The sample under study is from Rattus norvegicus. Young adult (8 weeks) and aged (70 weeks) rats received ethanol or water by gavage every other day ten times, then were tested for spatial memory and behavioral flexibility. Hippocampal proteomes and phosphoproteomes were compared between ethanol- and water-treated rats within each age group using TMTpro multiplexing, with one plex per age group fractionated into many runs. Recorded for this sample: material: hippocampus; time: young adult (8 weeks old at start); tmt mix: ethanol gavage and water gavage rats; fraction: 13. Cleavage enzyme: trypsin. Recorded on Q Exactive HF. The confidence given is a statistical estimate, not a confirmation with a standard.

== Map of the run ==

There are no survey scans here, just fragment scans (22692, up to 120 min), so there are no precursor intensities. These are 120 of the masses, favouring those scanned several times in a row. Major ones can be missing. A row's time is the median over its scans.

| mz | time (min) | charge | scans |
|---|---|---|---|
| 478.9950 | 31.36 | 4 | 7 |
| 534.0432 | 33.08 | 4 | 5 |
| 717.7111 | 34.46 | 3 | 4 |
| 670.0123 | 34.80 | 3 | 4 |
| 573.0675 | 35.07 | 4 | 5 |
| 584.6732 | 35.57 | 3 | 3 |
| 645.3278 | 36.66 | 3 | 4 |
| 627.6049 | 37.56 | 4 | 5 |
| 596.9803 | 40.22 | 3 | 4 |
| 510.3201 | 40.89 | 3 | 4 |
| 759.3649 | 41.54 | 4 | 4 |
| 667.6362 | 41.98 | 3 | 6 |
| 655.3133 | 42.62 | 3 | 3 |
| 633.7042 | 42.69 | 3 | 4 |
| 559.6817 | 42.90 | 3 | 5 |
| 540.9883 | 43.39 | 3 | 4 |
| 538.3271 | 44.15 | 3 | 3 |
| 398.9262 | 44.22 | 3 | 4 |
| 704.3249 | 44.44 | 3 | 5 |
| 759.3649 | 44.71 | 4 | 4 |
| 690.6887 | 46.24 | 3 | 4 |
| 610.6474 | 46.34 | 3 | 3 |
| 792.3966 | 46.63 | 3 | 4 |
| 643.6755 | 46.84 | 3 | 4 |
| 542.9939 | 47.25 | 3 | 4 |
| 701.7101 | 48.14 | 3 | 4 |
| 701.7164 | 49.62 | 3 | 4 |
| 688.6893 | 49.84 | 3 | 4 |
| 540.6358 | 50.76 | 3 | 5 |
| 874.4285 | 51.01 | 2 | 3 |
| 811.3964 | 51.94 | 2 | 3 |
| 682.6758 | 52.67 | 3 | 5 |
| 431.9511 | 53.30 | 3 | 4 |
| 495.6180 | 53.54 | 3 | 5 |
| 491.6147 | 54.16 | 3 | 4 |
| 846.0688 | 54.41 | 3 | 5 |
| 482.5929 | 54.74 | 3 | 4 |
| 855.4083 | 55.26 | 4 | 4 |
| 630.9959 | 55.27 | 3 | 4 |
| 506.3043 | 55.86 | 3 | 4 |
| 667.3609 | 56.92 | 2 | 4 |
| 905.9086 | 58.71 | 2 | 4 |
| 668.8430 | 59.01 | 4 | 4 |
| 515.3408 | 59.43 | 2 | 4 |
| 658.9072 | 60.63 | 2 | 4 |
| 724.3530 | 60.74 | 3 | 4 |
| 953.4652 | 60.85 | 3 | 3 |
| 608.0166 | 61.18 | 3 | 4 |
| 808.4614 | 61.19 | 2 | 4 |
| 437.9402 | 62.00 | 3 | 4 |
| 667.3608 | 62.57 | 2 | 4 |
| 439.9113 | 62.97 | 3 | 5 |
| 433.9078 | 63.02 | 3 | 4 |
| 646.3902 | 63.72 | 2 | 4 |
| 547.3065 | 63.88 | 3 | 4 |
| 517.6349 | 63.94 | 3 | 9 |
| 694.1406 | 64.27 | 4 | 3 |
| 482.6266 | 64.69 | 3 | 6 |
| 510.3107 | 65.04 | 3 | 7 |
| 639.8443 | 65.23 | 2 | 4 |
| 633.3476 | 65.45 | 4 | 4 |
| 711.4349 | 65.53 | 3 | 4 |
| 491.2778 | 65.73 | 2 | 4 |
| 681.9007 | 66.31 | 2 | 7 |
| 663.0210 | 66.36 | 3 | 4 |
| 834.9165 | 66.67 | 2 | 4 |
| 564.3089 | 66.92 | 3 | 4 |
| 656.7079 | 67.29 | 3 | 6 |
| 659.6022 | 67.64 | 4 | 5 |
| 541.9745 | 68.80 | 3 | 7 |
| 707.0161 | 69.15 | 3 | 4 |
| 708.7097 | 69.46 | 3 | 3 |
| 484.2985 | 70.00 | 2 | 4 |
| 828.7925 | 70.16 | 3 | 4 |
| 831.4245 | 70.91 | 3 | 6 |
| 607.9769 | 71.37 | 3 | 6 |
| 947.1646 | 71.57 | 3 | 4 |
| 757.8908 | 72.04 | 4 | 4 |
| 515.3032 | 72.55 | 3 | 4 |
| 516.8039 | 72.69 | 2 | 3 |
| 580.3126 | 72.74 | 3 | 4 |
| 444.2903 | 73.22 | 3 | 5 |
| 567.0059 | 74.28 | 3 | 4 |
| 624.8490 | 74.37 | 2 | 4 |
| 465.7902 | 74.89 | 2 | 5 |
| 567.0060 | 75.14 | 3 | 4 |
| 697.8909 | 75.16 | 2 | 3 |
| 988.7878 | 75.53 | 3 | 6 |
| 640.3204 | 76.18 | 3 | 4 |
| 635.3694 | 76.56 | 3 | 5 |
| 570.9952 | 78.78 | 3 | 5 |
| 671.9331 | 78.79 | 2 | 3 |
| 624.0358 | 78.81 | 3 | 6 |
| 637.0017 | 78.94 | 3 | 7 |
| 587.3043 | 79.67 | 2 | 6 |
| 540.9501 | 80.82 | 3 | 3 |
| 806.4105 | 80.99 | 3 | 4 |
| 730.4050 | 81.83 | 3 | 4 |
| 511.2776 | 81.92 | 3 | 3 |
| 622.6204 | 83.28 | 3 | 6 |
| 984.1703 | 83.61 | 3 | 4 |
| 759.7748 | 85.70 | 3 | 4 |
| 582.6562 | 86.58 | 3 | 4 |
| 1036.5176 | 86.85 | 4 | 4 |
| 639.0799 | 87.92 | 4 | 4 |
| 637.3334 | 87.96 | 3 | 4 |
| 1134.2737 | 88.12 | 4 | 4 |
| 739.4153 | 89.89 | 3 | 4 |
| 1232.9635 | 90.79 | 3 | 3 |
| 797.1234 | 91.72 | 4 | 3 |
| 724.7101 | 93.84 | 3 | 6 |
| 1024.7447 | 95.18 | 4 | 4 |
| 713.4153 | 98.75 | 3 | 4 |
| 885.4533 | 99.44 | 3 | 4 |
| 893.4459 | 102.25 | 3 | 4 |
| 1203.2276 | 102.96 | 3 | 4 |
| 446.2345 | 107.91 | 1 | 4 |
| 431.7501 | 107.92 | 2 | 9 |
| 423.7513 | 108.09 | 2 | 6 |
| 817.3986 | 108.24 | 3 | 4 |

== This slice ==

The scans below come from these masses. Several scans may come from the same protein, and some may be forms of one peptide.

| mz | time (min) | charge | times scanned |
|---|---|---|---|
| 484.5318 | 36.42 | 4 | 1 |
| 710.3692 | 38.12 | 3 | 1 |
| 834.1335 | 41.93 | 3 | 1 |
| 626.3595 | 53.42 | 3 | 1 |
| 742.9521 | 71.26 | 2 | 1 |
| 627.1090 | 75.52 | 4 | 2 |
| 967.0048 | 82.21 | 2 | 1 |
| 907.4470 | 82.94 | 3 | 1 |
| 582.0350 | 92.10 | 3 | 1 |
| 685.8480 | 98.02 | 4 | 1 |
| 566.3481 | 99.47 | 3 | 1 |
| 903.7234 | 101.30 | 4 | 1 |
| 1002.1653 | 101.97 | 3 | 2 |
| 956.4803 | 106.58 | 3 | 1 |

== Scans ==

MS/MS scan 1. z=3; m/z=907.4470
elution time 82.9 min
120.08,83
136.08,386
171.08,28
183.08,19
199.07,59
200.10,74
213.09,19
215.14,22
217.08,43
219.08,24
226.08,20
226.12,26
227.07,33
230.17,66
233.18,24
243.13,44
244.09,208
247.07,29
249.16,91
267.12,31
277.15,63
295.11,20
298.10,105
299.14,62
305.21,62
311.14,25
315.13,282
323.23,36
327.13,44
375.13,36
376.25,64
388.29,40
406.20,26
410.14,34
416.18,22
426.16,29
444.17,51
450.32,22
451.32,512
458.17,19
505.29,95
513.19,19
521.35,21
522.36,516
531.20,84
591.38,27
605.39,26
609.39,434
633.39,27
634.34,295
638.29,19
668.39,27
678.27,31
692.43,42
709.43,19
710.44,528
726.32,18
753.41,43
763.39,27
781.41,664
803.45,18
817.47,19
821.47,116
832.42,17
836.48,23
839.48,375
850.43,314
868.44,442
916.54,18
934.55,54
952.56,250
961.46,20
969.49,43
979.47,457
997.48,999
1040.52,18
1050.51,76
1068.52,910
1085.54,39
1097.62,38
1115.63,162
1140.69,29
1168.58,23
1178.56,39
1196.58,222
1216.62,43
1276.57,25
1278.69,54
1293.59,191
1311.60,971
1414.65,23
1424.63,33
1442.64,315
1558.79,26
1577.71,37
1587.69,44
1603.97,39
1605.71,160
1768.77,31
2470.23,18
Rank 1: [TMTpro]-AEEFSEAQDMYYLETSAK[TMTpro]
Est. probability: 0.99
From: Ras-related protein Rab-30 (Rab30, A6I665)
Ions assigned:
imm. F: 120.08
imm. Y: 136.08
int. SE-H2O: 199.07
int. AQ: 200.10
int. LE-CO: 215.14
int. SE: 217.08
int. DM-CO: 219.08
int. LE: 243.13
int. QD: 244.09
int. DM: 247.07
int. YL-CO: 249.16
int. MY-CO: 267.12
int. YL: 277.15
int. MY: 295.11
int. YY-CO: 299.14
intact tag: 305.21
int. AQD: 315.13
int. YY: 327.13
int. QDM: 375.13
b1: 376.25
int. YLE: 406.20
int. DMY: 410.14
int. SEAQ: 416.18
int. EAQD: 444.17
y1: 451.32
int. MYY: 458.17
b2: 505.29
y2: 522.36
y3-H2O: 591.38
y3: 609.39
b3: 634.34
y4-H2O: 692.43
y4: 710.44
a4: 753.41
b4-H2O: 763.39
b4: 781.41
y5-H2O: 821.47
y5: 839.48
b5-H2O: 850.43
b5: 868.44
y6-H2O: 934.55
y6: 952.56
y14-H2O++: 961.46
a6: 969.49
b6-H2O: 979.47
b6: 997.48
a7: 1040.52
b7-H2O: 1050.51
b7: 1068.52
y7-H2O: 1097.62
y7: 1115.63
a8: 1168.58
b8-H2O: 1178.56
b8: 1196.58
y8: 1278.69
b9-H2O: 1293.59
b9: 1311.60
a10: 1414.65
b10-H2O: 1424.63
b10: 1442.64
a11: 1577.71
b11-H2O: 1587.69
b11: 1605.71
b12: 1768.77

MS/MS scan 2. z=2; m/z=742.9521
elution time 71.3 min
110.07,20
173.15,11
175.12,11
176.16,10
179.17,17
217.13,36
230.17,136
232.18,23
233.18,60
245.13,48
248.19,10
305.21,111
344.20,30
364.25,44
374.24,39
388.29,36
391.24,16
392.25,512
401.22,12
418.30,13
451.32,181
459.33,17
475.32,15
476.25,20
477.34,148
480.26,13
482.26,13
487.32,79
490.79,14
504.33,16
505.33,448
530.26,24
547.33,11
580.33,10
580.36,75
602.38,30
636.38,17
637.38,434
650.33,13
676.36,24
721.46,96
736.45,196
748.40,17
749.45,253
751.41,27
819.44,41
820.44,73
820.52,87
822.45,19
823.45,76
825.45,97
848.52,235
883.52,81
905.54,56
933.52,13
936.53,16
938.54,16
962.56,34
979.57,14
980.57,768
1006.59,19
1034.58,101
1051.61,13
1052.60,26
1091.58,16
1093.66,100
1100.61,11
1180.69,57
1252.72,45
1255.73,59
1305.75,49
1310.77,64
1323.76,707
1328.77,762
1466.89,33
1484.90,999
Rank 1: [TMTpro]-SLPFVGEK[TMTpro]
Est. probability: 0.99
From: Protein phosphatase 3 catalytic subunit alpha (Ppp3ca, P63329) (or a close relative)
Ions assigned:
int. PF-CO: 217.13
int. PF: 245.13
intact tag: 305.21
int. PFV: 344.20
a1: 364.25
b1: 392.25
int. PFVG: 401.22
y1: 451.32
a2: 477.34
b2-H2O: 487.32
y6++: 490.79
b2: 505.33
int. PFVGE: 530.26
y7++: 547.33
y2: 580.36
b3: 602.38
y3: 637.38
a4: 721.46
y4: 736.45
b4: 749.45
a5: 820.52
b5: 848.52
y5: 883.52
b6: 905.54
y6-H2O: 962.56
y6: 980.57
a7: 1006.59
b7: 1034.58
y7: 1093.66
p: 1484.90

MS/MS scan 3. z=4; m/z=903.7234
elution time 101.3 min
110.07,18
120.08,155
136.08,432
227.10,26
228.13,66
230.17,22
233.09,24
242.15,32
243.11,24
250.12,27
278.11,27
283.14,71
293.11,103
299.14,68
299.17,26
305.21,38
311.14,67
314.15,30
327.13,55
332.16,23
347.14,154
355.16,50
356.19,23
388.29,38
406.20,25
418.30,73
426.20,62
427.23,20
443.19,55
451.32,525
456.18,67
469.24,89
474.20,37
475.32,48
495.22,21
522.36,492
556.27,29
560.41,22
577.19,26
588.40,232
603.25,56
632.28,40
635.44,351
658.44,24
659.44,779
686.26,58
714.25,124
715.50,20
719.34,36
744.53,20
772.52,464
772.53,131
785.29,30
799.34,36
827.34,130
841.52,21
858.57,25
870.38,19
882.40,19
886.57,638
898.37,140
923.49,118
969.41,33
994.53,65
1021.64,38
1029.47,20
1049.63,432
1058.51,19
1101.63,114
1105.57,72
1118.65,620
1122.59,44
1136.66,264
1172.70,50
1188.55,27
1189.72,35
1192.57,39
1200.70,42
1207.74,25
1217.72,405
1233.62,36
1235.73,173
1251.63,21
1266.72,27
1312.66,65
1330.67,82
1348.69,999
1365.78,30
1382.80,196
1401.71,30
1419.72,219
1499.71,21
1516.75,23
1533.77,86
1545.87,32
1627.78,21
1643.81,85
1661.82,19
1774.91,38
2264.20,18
Rank 1: [TMTpro]-LGLALNYSVFYYEIQNAPEQAC[Trioxidation]HLAK[TMTpro]
Est. probability: 0.90
From: 14-3-3 protein gamma (Ywhag, P61983)
Ions assigned:
imm. H: 110.07
imm. F: 120.08
imm. Y: 136.08
int. PE: 227.10
int. LN: 228.13
int. IQ: 242.15
int. QN: 243.11
int. NY-CO: 250.12
int. NY: 278.11
int. FY-CO: 283.14
int. YE: 293.11
int. YY-CO: 299.14
int. ALN: 299.17
intact tag: 305.21
int. FY: 311.14
int. QNA: 314.15
int. YY: 327.13
int. PEQ: 355.16
int. IQN: 356.19
int. YEI: 406.20
b1: 418.30
int. APEQ: 426.20
int. IQNA: 427.23
y1: 451.32
int. YYE: 456.18
int. FYY: 474.20
b2: 475.32
y2: 522.36
a3: 560.41
int. PEQAC[Trioxidation]: 577.19
b3: 588.40
int. FYYE: 603.25
y3: 635.44
b4: 659.44
int. PEQAC[Trioxidation]H: 714.25
a5: 744.53
b5: 772.53
a6: 858.57
b6: 886.57
y5: 923.49
y6: 994.53
a7: 1021.64
b7: 1049.63
y7-NH3: 1105.57
b8-H2O: 1118.65
y7: 1122.59
b8: 1136.66
a9: 1207.74
b9-H2O: 1217.72
y8-H2O: 1233.62
b9: 1235.73
y8: 1251.63
y9-H2O: 1330.67
y9: 1348.69
b10-NH3: 1365.78
b10: 1382.80
y10-H2O: 1401.71
y10: 1419.72
y11-NH3: 1516.75
y11: 1533.77
b11: 1545.87
y12-H2O: 1643.81
y12: 1661.82
y13: 1774.91
b17: 2264.20

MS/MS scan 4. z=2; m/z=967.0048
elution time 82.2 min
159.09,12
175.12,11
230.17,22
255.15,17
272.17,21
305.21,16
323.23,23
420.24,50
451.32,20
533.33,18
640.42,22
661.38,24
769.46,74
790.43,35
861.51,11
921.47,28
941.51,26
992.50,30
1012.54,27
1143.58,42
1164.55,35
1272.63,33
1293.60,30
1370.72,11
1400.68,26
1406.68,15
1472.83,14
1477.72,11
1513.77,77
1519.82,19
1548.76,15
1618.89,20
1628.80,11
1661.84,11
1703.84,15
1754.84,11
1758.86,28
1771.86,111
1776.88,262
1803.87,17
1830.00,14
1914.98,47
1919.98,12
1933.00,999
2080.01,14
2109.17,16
Rank 1: [TMTpro]-DLQEMAGDEIAALPR
Est. probability: 0.99
From: 28S ribosomal protein S14, mitochondrial (Mrps14, A0A8I6AAC9)
Ions assigned:
y1: 175.12
y2-NH3: 255.15
y2: 272.17
intact tag: 305.21
b1: 420.24
b2: 533.33
y6: 640.42
b3: 661.38
y7: 769.46
b4: 790.43
b5: 921.47
y9: 941.51
b6: 992.50
y10: 1012.54
y11: 1143.58
b8: 1164.55
y12: 1272.63
b9: 1293.60
y13: 1400.68
b10: 1406.68
b11: 1477.72
y14: 1513.77
b12: 1548.76
b13: 1661.84
p: 1933.00

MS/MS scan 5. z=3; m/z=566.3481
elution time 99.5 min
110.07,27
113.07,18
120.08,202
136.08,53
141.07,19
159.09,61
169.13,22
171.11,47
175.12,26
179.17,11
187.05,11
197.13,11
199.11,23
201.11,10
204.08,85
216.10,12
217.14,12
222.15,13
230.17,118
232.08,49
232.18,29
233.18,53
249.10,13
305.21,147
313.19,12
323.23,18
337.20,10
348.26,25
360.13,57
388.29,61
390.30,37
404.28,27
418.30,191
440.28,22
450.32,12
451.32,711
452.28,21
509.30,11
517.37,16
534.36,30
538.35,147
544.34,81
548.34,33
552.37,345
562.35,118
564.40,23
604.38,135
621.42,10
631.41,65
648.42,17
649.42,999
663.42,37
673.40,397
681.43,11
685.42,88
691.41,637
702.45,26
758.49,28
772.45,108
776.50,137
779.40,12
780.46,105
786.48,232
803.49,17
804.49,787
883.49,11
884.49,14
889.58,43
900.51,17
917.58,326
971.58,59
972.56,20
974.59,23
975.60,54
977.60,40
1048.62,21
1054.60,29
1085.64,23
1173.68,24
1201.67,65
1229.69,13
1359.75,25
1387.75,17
Rank 1: [TMTpro]-LWSLLMPTK[TMTpro]
Est. probability: 0.99
From: RCG51066 (Elmod2, A6IYF4)
Ions assigned:
imm. W: 159.09
int. PT-CO: 171.11
int. PT: 199.11
intact tag: 305.21
a1: 390.30
b1: 418.30
y1: 451.32
y2-H2O: 534.36
y2: 552.37
b2: 604.38
y3-H2O: 631.41
y3: 649.42
a3: 663.42
b3-H2O: 673.40
b3: 691.41
a4: 776.50
y4: 780.46
b4-H2O: 786.48
b4: 804.49
a5: 889.58
b5: 917.58
b6: 1048.62

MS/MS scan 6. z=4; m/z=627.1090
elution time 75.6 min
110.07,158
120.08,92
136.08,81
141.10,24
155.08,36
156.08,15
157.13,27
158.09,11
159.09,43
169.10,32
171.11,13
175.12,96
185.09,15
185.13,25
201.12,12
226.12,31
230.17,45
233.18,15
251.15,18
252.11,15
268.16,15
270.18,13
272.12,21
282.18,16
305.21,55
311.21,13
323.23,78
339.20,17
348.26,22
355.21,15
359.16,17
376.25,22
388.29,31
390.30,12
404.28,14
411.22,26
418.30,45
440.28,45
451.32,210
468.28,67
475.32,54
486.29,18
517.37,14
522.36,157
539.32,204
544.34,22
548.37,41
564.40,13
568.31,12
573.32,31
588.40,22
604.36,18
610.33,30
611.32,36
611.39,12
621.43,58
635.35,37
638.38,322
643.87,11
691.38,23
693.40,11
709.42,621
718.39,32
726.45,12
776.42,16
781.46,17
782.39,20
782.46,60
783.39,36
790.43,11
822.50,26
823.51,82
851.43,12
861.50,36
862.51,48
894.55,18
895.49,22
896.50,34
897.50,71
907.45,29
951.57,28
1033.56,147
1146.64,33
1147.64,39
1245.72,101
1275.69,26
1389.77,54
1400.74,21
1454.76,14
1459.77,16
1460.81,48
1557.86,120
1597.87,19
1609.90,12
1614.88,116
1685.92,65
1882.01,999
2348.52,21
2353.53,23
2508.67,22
Rank 1: [TMTpro]-YAVALAGPALELHNC[Carbamidomethyl]VAK[TMTpro]
Est. probability: 0.99
From: BRISC and BRCA1-A complex member 1 (Babam1, Q5XIJ6)
Ions assigned:
imm. H: 110.07
imm. Y: 136.08
int. AGP: 226.12
int. PAL: 282.18
intact tag: 305.21
int. LAGP: 339.20
int. PALE: 411.22
a1: 440.28
y1: 451.32
b1: 468.28
y2: 522.36
b2: 539.32
y7++: 573.32
y3: 621.43
b3: 638.38
b4: 709.42
y4: 781.46
b5: 822.50
y5: 895.49

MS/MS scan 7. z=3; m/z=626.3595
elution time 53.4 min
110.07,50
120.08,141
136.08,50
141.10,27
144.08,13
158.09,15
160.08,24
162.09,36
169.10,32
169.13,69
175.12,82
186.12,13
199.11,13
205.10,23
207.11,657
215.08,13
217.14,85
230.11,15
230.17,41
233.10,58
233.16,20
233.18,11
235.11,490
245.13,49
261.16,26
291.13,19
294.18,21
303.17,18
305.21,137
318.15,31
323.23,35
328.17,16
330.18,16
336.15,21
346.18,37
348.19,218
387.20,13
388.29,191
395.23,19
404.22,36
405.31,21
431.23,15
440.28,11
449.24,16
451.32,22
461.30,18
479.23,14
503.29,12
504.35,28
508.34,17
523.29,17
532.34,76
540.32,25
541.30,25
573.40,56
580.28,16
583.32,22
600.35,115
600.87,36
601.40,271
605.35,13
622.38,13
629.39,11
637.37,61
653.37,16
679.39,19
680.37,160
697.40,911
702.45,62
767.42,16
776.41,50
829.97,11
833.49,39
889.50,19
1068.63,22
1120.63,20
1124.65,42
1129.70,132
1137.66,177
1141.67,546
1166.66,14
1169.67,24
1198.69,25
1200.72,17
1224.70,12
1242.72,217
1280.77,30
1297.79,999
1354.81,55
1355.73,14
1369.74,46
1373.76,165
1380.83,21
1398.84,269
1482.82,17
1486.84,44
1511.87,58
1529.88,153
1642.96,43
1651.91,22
Rank 1: SFLMTPAK[TMTpro]PPVTQR
Est. probability: 0.99
From: CRACD like (Cracdl, A0A8I6AQQ3)
Ions assigned:
imm. F: 120.08
int. PA-CO: 141.10
y1-NH3: 158.09
int. PA: 169.10
y1: 175.12
int. TP: 199.11
int. MT-CO: 205.10
a2: 207.11
int. MT-H2O: 215.08
int. LM-CO: 217.14
int. TQ: 230.11
int. MT: 233.10
int. FL-CO: 233.16
b2: 235.11
int. LM: 245.13
int. FL: 261.16
int. PPV: 294.18
intact tag: 305.21
int. LMT-H2O: 328.17
b3-H2O: 330.18
int. LMT: 346.18
b3: 348.19
y3-NH3: 387.20
int. PPVT: 395.23
y3: 404.22
b4: 479.23
y4: 503.29
int. AK[TMTpro]: 504.35
int. PPVTQ: 523.29
b5: 580.28
y5-NH3: 583.32
y5: 600.35
y8++: 600.87
int. PAK[TMTpro]: 601.40
y6-H2O: 679.39
y6-NH3: 680.37
y6: 697.40
int. TPAK[TMTpro]: 702.45
y7: 1129.70
y9-NH3: 1280.77
y9: 1297.79
y10-H2O: 1380.83
y10: 1398.84
y11-H2O: 1511.87
y11: 1529.88
y12: 1642.96

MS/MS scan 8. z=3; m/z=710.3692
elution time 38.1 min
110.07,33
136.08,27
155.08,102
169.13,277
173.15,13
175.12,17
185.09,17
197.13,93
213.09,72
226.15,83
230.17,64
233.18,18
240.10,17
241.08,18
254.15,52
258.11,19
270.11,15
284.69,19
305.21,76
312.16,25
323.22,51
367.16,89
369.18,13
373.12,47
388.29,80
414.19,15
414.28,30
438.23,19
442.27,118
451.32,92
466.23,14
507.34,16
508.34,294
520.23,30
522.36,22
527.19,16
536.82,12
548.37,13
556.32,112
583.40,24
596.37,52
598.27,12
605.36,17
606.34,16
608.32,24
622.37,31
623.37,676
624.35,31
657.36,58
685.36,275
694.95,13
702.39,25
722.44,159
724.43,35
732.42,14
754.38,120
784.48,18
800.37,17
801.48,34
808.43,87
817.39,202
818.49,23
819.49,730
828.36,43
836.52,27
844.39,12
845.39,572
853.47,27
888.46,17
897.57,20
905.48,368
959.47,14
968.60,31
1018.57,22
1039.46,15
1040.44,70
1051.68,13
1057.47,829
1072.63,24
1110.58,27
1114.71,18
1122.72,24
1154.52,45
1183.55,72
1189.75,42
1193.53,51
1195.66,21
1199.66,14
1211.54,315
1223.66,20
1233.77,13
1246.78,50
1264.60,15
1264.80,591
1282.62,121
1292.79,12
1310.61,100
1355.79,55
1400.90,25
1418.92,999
Rank 1: [TMTpro]-HNEC[Carbamidomethyl]PDPGVPVN[Deamidated]GK[TMTpro]
Est. probability: 0.99
From: CUB and Sushi multiple domains 2 (Csmd2, A0ABK0LJ80)
Ions assigned:
imm. H: 110.07
int. PG: 155.08
int. VP-CO: 169.13
int. PD-CO: 185.09
int. VP: 197.13
int. PD: 213.09
int. PGV: 254.15
int. DPG: 270.11
intact tag: 305.21
int. PVN[Deamidated]: 312.16
int. PDPG: 367.16
int. DPGV: 369.18
int. C[Carbamidomethyl]PD: 373.12
b4-H2O++: 414.19
a1: 414.28
b1: 442.27
y1: 451.32
int. PDPGV: 466.23
y2: 508.34
b6-H2O++: 520.23
y8++: 536.82
b2: 556.32
y3-H2O: 605.36
y3-NH3: 606.34
y3: 623.37
a3: 657.36
b3: 685.36
y4: 722.44
a4: 817.39
y5: 819.49
b4-NH3: 828.36
b4: 845.39
b6-H2O: 1039.46
b6-NH3: 1040.44
b6: 1057.47
y8: 1072.63
b7: 1154.52
a8: 1183.55
b8-H2O: 1193.53
b8: 1211.54
a9: 1282.62
b9: 1310.61

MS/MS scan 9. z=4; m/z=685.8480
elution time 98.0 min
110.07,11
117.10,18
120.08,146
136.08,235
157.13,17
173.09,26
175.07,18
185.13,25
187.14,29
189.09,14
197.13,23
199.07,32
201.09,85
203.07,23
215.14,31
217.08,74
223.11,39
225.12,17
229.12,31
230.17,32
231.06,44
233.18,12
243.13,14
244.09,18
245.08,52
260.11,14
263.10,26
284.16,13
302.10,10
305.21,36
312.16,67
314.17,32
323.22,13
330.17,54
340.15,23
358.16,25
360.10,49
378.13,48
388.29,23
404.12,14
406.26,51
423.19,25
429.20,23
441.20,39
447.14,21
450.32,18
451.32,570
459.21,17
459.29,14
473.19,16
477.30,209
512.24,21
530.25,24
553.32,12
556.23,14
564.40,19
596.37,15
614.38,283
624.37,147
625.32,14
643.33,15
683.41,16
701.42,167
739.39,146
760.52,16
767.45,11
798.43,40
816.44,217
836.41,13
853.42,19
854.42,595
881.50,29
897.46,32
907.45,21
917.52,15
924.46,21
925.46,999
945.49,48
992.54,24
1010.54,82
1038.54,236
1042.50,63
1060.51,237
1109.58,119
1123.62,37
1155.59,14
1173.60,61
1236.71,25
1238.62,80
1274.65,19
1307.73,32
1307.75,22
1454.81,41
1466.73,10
Rank 1: [TMTpro]-TAFDDAIAELDTLN[Deamidated]EDSYK[TMTpro]
Est. probability: 0.99
From: 14-3-3 protein gamma (Ywhag, P61983)
Ions assigned:
imm. F: 120.08
imm. Y: 136.08
int. AI-CO: 157.13
int. AE-CO: 173.09
int. DS-CO: 175.07
int. AI: 185.13
int. TL-CO: 187.14
int. DT-CO: 189.09
int. TL-H2O: 197.13
int. DT-H2O: 199.07
int. AE: 201.09
int. DS: 203.07
int. TL: 215.14
int. DT: 217.08
int. EL-H2O: 225.12
int. LD: 229.12
int. DD: 231.06
int. EL: 243.13
int. N[Deamidated]E: 245.08
int. FD: 263.10
int. DDA: 302.10
intact tag: 305.21
int. LDT-H2O: 312.16
int. IAE: 314.17
int. LDT: 330.17
int. ELD-H2O: 340.15
int. ELD: 358.16
int. N[Deamidated]ED: 360.10
int. FDD: 378.13
b1: 406.26
int. AELD: 429.20
int. N[Deamidated]EDS: 447.14
y1: 451.32
int. ELDT: 459.21
b2-H2O: 459.29
int. LN[Deamidated]ED: 473.19
b2: 477.30
a3: 596.37
y2: 614.38
b3: 624.37
y3-H2O: 683.41
y3: 701.42
b4: 739.39
y4-H2O: 798.43
y4: 816.44
b5-H2O: 836.41
b5: 854.42
a6: 897.46
b6-H2O: 907.45
b6: 925.46
y5: 945.49
b7: 1038.54
y6-H2O: 1042.50
y6: 1060.51
b8: 1109.58
y7-H2O: 1155.59
y7: 1173.60
b9: 1238.62
y8: 1274.65
b11: 1466.73

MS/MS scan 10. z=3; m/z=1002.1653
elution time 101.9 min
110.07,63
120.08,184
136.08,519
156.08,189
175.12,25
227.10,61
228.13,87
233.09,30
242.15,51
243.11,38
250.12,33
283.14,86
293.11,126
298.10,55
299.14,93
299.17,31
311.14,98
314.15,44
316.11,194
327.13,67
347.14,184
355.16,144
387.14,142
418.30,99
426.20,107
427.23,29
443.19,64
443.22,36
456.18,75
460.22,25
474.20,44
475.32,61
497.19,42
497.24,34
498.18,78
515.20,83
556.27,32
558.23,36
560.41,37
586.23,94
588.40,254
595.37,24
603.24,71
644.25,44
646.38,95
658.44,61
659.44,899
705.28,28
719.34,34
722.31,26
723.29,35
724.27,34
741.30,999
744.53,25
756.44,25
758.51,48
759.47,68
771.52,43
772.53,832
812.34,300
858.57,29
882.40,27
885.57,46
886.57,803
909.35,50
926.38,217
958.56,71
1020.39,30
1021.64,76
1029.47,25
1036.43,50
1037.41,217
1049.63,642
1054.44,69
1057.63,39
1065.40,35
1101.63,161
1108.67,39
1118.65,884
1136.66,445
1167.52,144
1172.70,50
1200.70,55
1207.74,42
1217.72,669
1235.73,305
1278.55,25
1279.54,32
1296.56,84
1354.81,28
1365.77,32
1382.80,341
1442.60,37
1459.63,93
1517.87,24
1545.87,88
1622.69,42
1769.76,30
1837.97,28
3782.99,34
Compared with scan 3, this peptide measures about 607.39 Da lighter. Recurring here: scan 3's b4, b5, b6, b7, b8, b9, b10 and b11. Moved by the same mass: that scan's y5 to 316.11 (y2 here), y6 to 387.14 (y3 here), y7 to 515.20 (y4 here), y8 to 644.25 (y5 here), y9 to 741.30 (y6 here).
Rank 1: [TMTpro]-LGLALNYSVFYYEIQNAPEQAC[Carbamidomethyl]H
Est. probability: 0.99
From: 14-3-3 protein gamma (Ywhag, P61983)
Ions assigned:
imm. H: 110.07
imm. F: 120.08
imm. Y: 136.08
y1: 156.08
int. PE: 227.10
int. LN: 228.13
int. IQ: 242.15
int. QN: 243.11
int. FY-CO: 283.14
int. YE: 293.11
y2-H2O: 298.10
int. YY-CO: 299.14
int. ALN: 299.17
int. FY: 311.14
int. QNA: 314.15
y2: 316.11
int. YY: 327.13
int. PEQ: 355.16
y3: 387.14
b1: 418.30
int. APEQ: 426.20
int. IQNA: 427.23
int. YYE: 456.18
int. FYY: 474.20
b2: 475.32
y4-H2O: 497.19
int. YSVF: 497.24
y4-NH3: 498.18
y4: 515.20
a3: 560.41
int. PEQAC[Carbamidomethyl]: 586.23
b3: 588.40
int. FYYE: 603.24
y5: 644.25
b4: 659.44
y6-H2O: 723.29
y6-NH3: 724.27
y6: 741.30
a5: 744.53
b5: 772.53
y7: 812.34
a6: 858.57
b6: 886.57
y8-NH3: 909.35
y8: 926.38
a7: 1021.64
y9-H2O: 1036.43
y9-NH3: 1037.41
b7: 1049.63
y9: 1054.44
a8: 1108.67
b8-H2O: 1118.65
b8: 1136.66
y10: 1167.52
a9: 1207.74
b9-H2O: 1217.72
b9: 1235.73
y11-H2O: 1278.55
y11-NH3: 1279.54
y11: 1296.56
a10: 1354.81
b10-NH3: 1365.77
b10: 1382.80
y12-NH3: 1442.60
y12: 1459.63
a11: 1517.87
b11: 1545.87
y13: 1622.69
y14: 1769.76
b13: 1837.97

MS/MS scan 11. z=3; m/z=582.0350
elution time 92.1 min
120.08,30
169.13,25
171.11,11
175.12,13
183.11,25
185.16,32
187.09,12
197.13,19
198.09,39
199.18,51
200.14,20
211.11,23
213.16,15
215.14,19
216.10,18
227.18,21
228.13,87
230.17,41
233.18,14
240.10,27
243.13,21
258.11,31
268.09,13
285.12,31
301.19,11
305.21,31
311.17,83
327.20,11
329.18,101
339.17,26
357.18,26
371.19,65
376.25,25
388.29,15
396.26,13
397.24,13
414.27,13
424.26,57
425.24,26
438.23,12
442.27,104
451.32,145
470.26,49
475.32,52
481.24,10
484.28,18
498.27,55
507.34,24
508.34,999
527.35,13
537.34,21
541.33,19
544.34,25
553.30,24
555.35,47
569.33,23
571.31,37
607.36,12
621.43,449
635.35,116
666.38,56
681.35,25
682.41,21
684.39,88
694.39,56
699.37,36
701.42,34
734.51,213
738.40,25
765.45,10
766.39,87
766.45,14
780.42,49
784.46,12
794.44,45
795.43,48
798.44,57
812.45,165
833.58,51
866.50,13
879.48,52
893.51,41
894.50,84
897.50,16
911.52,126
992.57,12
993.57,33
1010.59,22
Rank 1: INTILEQVVILGK[TMTpro]
Est. probability: 0.99
From: Glutamate receptor 3 (Gria3, P19492)
Ions assigned:
int. LG: 171.11
int. VI-CO: 185.16
int. TI-H2O: 197.13
int. NT-H2O: 198.09
int. IL-CO: 199.18
a2: 200.14
b2-NH3: 211.11
int. VI: 213.16
int. TI: 215.14
int. NT: 216.10
int. IL: 227.18
b2: 228.13
int. EQ-H2O: 240.10
int. LE: 243.13
int. EQ: 258.11
a3: 301.19
intact tag: 305.21
b3-H2O: 311.17
int. QVV: 327.20
b3: 329.18
int. EQV-H2O: 339.17
int. EQV: 357.18
int. LEQ: 371.19
a4: 414.27
b4-H2O: 424.26
b4-NH3: 425.24
b4: 442.27
y1: 451.32
int. LEQV: 470.26
int. ILEQ: 484.28
y2: 508.34
a5: 527.35
b5-H2O: 537.34
y12+++: 544.34
b5: 555.35
y3: 621.43
b6-H2O: 666.38
b6: 684.39
y4: 734.51
a7: 784.46
b7-H2O: 794.44
b7-NH3: 795.43
b7: 812.45
y5: 833.58
b8-H2O: 893.51
b8-NH3: 894.50
b8: 911.52
b9-H2O: 992.57
b9-NH3: 993.57
b9: 1010.59

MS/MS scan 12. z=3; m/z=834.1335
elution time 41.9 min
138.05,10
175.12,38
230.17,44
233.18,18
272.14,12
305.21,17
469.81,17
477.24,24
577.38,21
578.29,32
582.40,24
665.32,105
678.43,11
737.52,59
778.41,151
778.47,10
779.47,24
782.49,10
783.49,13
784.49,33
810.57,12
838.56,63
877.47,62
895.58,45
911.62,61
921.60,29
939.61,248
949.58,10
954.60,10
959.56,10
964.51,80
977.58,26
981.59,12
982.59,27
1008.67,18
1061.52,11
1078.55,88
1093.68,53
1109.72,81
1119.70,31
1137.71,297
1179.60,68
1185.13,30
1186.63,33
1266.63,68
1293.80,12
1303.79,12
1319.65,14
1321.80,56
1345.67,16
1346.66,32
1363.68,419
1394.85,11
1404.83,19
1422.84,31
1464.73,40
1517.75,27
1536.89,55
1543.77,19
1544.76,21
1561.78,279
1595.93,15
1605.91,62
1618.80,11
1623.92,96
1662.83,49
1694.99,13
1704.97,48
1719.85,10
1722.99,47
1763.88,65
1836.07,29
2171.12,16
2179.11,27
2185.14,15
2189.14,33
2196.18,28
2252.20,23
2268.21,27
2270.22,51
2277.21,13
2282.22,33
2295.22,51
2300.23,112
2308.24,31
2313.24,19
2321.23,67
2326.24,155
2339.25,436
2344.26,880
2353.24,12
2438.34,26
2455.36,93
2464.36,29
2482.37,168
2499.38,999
Rank 1: [TMTpro]-K[TMTpro]TTPTPSTNSVLSTSTNR
Est. probability: 0.99
From: Serine/threonine-protein kinase MARK2 (Mark2, O08679)
Ions assigned:
y1: 175.12
y2-NH3: 272.14
intact tag: 305.21
y4: 477.24
y5: 578.29
y6: 665.32
b1: 737.52
y7: 778.41
a2: 810.57
b2: 838.56
y8: 877.47
a3: 911.62
b3-H2O: 921.60
b3: 939.61
y9: 964.51
y10-NH3: 1061.52
y10: 1078.55
a5: 1109.72
b5-H2O: 1119.70
b5: 1137.71
y11: 1179.60
y12: 1266.63
a7: 1293.80
b7-H2O: 1303.79
b7: 1321.80
y13-H2O: 1345.67
y13-NH3: 1346.66
y13: 1363.68
a8: 1394.85
b8-H2O: 1404.83
b8: 1422.84
y14: 1464.73
b9: 1536.89
y15-H2O: 1543.77
y15-NH3: 1544.76
y15: 1561.78
a10: 1595.93
b10-H2O: 1605.91
b10: 1623.92
y16: 1662.83
a11: 1694.99
b11-H2O: 1704.97
b11: 1722.99
y17: 1763.88
b12: 1836.07

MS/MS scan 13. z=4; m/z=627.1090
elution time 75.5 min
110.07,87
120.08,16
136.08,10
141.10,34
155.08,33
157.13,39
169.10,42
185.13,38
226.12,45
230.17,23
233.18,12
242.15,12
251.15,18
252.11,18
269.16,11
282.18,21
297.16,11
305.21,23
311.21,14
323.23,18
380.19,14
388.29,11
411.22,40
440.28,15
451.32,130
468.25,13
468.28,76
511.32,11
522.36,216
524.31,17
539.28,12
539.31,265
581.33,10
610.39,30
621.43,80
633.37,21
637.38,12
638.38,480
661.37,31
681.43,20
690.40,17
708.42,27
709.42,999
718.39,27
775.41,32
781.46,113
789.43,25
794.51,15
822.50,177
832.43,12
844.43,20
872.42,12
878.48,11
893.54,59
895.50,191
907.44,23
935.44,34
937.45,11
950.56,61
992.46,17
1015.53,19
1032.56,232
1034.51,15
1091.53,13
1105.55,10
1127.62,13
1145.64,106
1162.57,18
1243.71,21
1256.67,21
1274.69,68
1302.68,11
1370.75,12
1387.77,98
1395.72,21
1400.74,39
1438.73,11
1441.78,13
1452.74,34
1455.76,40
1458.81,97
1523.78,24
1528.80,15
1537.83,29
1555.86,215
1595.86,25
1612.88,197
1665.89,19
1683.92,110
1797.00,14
The same precursor as scan 6 and at about the same time. Shared peaks include that scan's b3, b4, b5, y1, y2, y3, y4 and y5.
Rank 1: [TMTpro]-YAVALAGPALELHNC[Carbamidomethyl]VAK[TMTpro]
Est. probability: 0.99
From: BRISC and BRCA1-A complex member 1 (Babam1, Q5XIJ6)
Ions assigned:
imm. H: 110.07
imm. Y: 136.08
int. PA-CO: 141.10
int. GP: 155.08
int. AL-CO: 157.13
int. PA: 169.10
int. AL: 185.13
int. AGP: 226.12
int. AVA: 242.15
int. LH: 251.15
int. HN: 252.11
int. PAL: 282.18
int. AGPA: 297.16
intact tag: 305.21
int. ELH: 380.19
int. PALE: 411.22
a1: 440.28
y1: 451.32
b1: 468.28
a2: 511.32
y2: 522.36
int. PALEL: 524.31
b2: 539.31
a3: 610.39
y3: 621.43
b3: 638.38
int. PALELH: 661.37
a4: 681.43
b4: 709.42
y4: 781.46
a5: 794.51
b5: 822.50
b6: 893.54
y5: 895.50
b7: 950.56
y6-NH3: 1015.53
y6: 1032.56
y7: 1145.64
y8-H2O: 1256.67
y8: 1274.69
y9-NH3: 1370.75
y9: 1387.77
y10-NH3: 1441.78
y10: 1458.81
y11: 1555.86
y12-NH3: 1595.86
y12: 1612.88
y13: 1683.92
y14: 1797.00

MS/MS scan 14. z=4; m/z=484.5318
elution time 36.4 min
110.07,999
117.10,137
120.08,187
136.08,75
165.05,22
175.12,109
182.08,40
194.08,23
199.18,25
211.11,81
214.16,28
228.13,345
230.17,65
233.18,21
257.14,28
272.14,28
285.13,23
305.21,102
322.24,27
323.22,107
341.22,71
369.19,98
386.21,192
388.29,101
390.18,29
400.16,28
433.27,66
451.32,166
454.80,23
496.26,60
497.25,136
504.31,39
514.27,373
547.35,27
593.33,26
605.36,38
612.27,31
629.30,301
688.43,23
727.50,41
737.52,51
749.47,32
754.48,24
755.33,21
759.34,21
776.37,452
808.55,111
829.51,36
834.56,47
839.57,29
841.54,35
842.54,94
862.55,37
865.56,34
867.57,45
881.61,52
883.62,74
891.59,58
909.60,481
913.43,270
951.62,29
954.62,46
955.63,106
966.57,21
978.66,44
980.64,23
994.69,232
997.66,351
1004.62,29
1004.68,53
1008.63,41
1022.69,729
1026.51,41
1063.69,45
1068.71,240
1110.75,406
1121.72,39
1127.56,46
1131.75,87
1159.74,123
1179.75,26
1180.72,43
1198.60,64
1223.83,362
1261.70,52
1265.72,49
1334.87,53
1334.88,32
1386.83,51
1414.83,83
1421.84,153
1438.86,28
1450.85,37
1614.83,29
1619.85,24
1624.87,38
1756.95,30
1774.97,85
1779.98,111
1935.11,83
Rank 1: [TMTpro]-K[TMTpro]ATLHFDQPNR
Est. probability: 0.99
From: RAB11-binding protein RELCH (Relch, A0A8I6AUX6)
Ions assigned:
imm. H: 110.07
imm. F: 120.08
y1: 175.12
int. HF-CO: 257.14
y2-NH3: 272.14
int. HF: 285.13
intact tag: 305.21
y3-NH3: 369.19
y3: 386.21
int. HFD: 400.16
y4-H2O: 496.26
y4-NH3: 497.25
y4: 514.27
y5-NH3: 612.27
y5: 629.30
b1: 737.52
y6-NH3: 759.34
y6: 776.37
b2: 808.55
a3: 881.61
b3-H2O: 891.59
b3: 909.60
y7: 913.43
a4: 994.69
b4-H2O: 1004.68
b4: 1022.69
y8: 1026.51
y9: 1127.56
a5: 1131.75
b5: 1159.74
y10: 1198.60
b7: 1421.84
p: 1935.11

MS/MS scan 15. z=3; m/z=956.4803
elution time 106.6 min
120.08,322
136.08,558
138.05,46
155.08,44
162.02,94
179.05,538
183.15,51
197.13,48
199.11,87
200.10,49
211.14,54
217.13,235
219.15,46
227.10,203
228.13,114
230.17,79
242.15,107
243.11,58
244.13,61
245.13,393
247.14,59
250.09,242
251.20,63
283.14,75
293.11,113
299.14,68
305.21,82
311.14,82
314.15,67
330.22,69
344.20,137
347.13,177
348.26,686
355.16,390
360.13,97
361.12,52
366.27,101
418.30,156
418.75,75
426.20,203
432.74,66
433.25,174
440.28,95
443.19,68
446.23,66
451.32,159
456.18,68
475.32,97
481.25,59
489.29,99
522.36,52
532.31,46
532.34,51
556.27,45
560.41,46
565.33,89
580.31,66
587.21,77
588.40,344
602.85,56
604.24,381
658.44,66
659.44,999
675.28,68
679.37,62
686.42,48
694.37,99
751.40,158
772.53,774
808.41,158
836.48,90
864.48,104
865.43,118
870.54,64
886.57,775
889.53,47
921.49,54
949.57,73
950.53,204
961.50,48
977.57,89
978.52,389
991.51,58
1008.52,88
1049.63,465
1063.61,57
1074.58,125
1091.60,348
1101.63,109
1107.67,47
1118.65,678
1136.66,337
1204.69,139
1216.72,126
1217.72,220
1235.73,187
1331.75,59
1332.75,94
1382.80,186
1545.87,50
Against scan 10, this peptide measures about 137.05 Da lighter. The peaks in common include that scan's b4, b5, b6, b7, b8, b9, b10 and b11. Shifted by that mass: scan 10's y2 to 179.05 (y1 here), y3 to 250.09 (y2 here), y6 to 604.24 (y5 here), y7 to 675.28 (y6 here).
Rank 1: [TMTpro]-LGLALNYSVFYYEIQNAPEQAC[Carbamidomethyl]
Est. probability: 0.99
From: 14-3-3 protein gamma (Ywhag, P61983)
Ions assigned:
imm. F: 120.08
imm. Y: 136.08
y1: 179.05
int. PE-CO: 199.11
int. QA: 200.10
int. VF-CO: 219.15
int. PE: 227.10
int. LN: 228.13
int. IQ: 242.15
int. QN: 243.11
int. VF: 247.14
y2: 250.09
int. FY-CO: 283.14
int. YE: 293.11
intact tag: 305.21
int. FY: 311.14
int. QNA: 314.15
int. PEQ: 355.16
y3-H2O: 360.13
y3-NH3: 361.12
b1: 418.30
int. APEQ: 426.20
int. YYE: 456.18
b2: 475.32
a3: 560.41
y5-NH3: 587.21
b3: 588.40
y5: 604.24
b4: 659.44
y6: 675.28
b5: 772.53
b6: 886.57
b7: 1049.63
b8-H2O: 1118.65
b8: 1136.66
b9-H2O: 1217.72
b9: 1235.73
b10: 1382.80
b11: 1545.87

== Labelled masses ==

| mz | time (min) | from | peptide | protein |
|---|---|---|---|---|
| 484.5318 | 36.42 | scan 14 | [TMTpro]-K[TMTpro]ATLHFDQPNR | Relch |
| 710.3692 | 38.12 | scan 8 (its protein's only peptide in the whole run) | [TMTpro]-HNEC[Carbamidomethyl]PDPGVPVN[Deamidated]GK[TMTpro] | Csmd2 (rests on one peptide) |
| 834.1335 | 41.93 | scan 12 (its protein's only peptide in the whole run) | [TMTpro]-K[TMTpro]TTPTPSTNSVLSTSTNR | Mark2 (rests on one peptide) |
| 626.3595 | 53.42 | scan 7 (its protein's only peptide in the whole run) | SFLMTPAK[TMTpro]PPVTQR | Cracdl (rests on one peptide) |
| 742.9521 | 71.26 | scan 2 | [TMTpro]-SLPFVGEK[TMTpro] | Ppp3ca (or a close relative) |
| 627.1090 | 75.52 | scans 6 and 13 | [TMTpro]-YAVALAGPALELHNC[Carbamidomethyl]VAK[TMTpro] | Babam1 |
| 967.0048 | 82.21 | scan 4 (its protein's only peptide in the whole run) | [TMTpro]-DLQEMAGDEIAALPR | Mrps14 (rests on one peptide) |
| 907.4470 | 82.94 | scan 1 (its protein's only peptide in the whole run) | [TMTpro]-AEEFSEAQDMYYLETSAK[TMTpro] | Rab30 (rests on one peptide) |
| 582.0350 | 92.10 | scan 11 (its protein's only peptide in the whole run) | INTILEQVVILGK[TMTpro] | Gria3 (rests on one peptide) |
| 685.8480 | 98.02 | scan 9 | [TMTpro]-TAFDDAIAELDTLN[Deamidated]EDSYK[TMTpro] | Ywhag |
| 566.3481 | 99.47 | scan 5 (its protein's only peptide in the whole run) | [TMTpro]-LWSLLMPTK[TMTpro] | Elmod2 (rests on one peptide) |
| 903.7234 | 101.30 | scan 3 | [TMTpro]-LGLALNYSVFYYEIQNAPEQAC[Trioxidation]HLAK[TMTpro] | Ywhag |
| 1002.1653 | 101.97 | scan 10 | [TMTpro]-LGLALNYSVFYYEIQNAPEQAC[Carbamidomethyl]H | Ywhag |
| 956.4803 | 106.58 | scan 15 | [TMTpro]-LGLALNYSVFYYEIQNAPEQAC[Carbamidomethyl] | Ywhag |

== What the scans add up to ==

- Scans 3, 9, 10 and 15: 4 peptides of 14-3-3 protein gamma (Ywhag, P61983). These scans cover residues 173-217 of its 247 residues.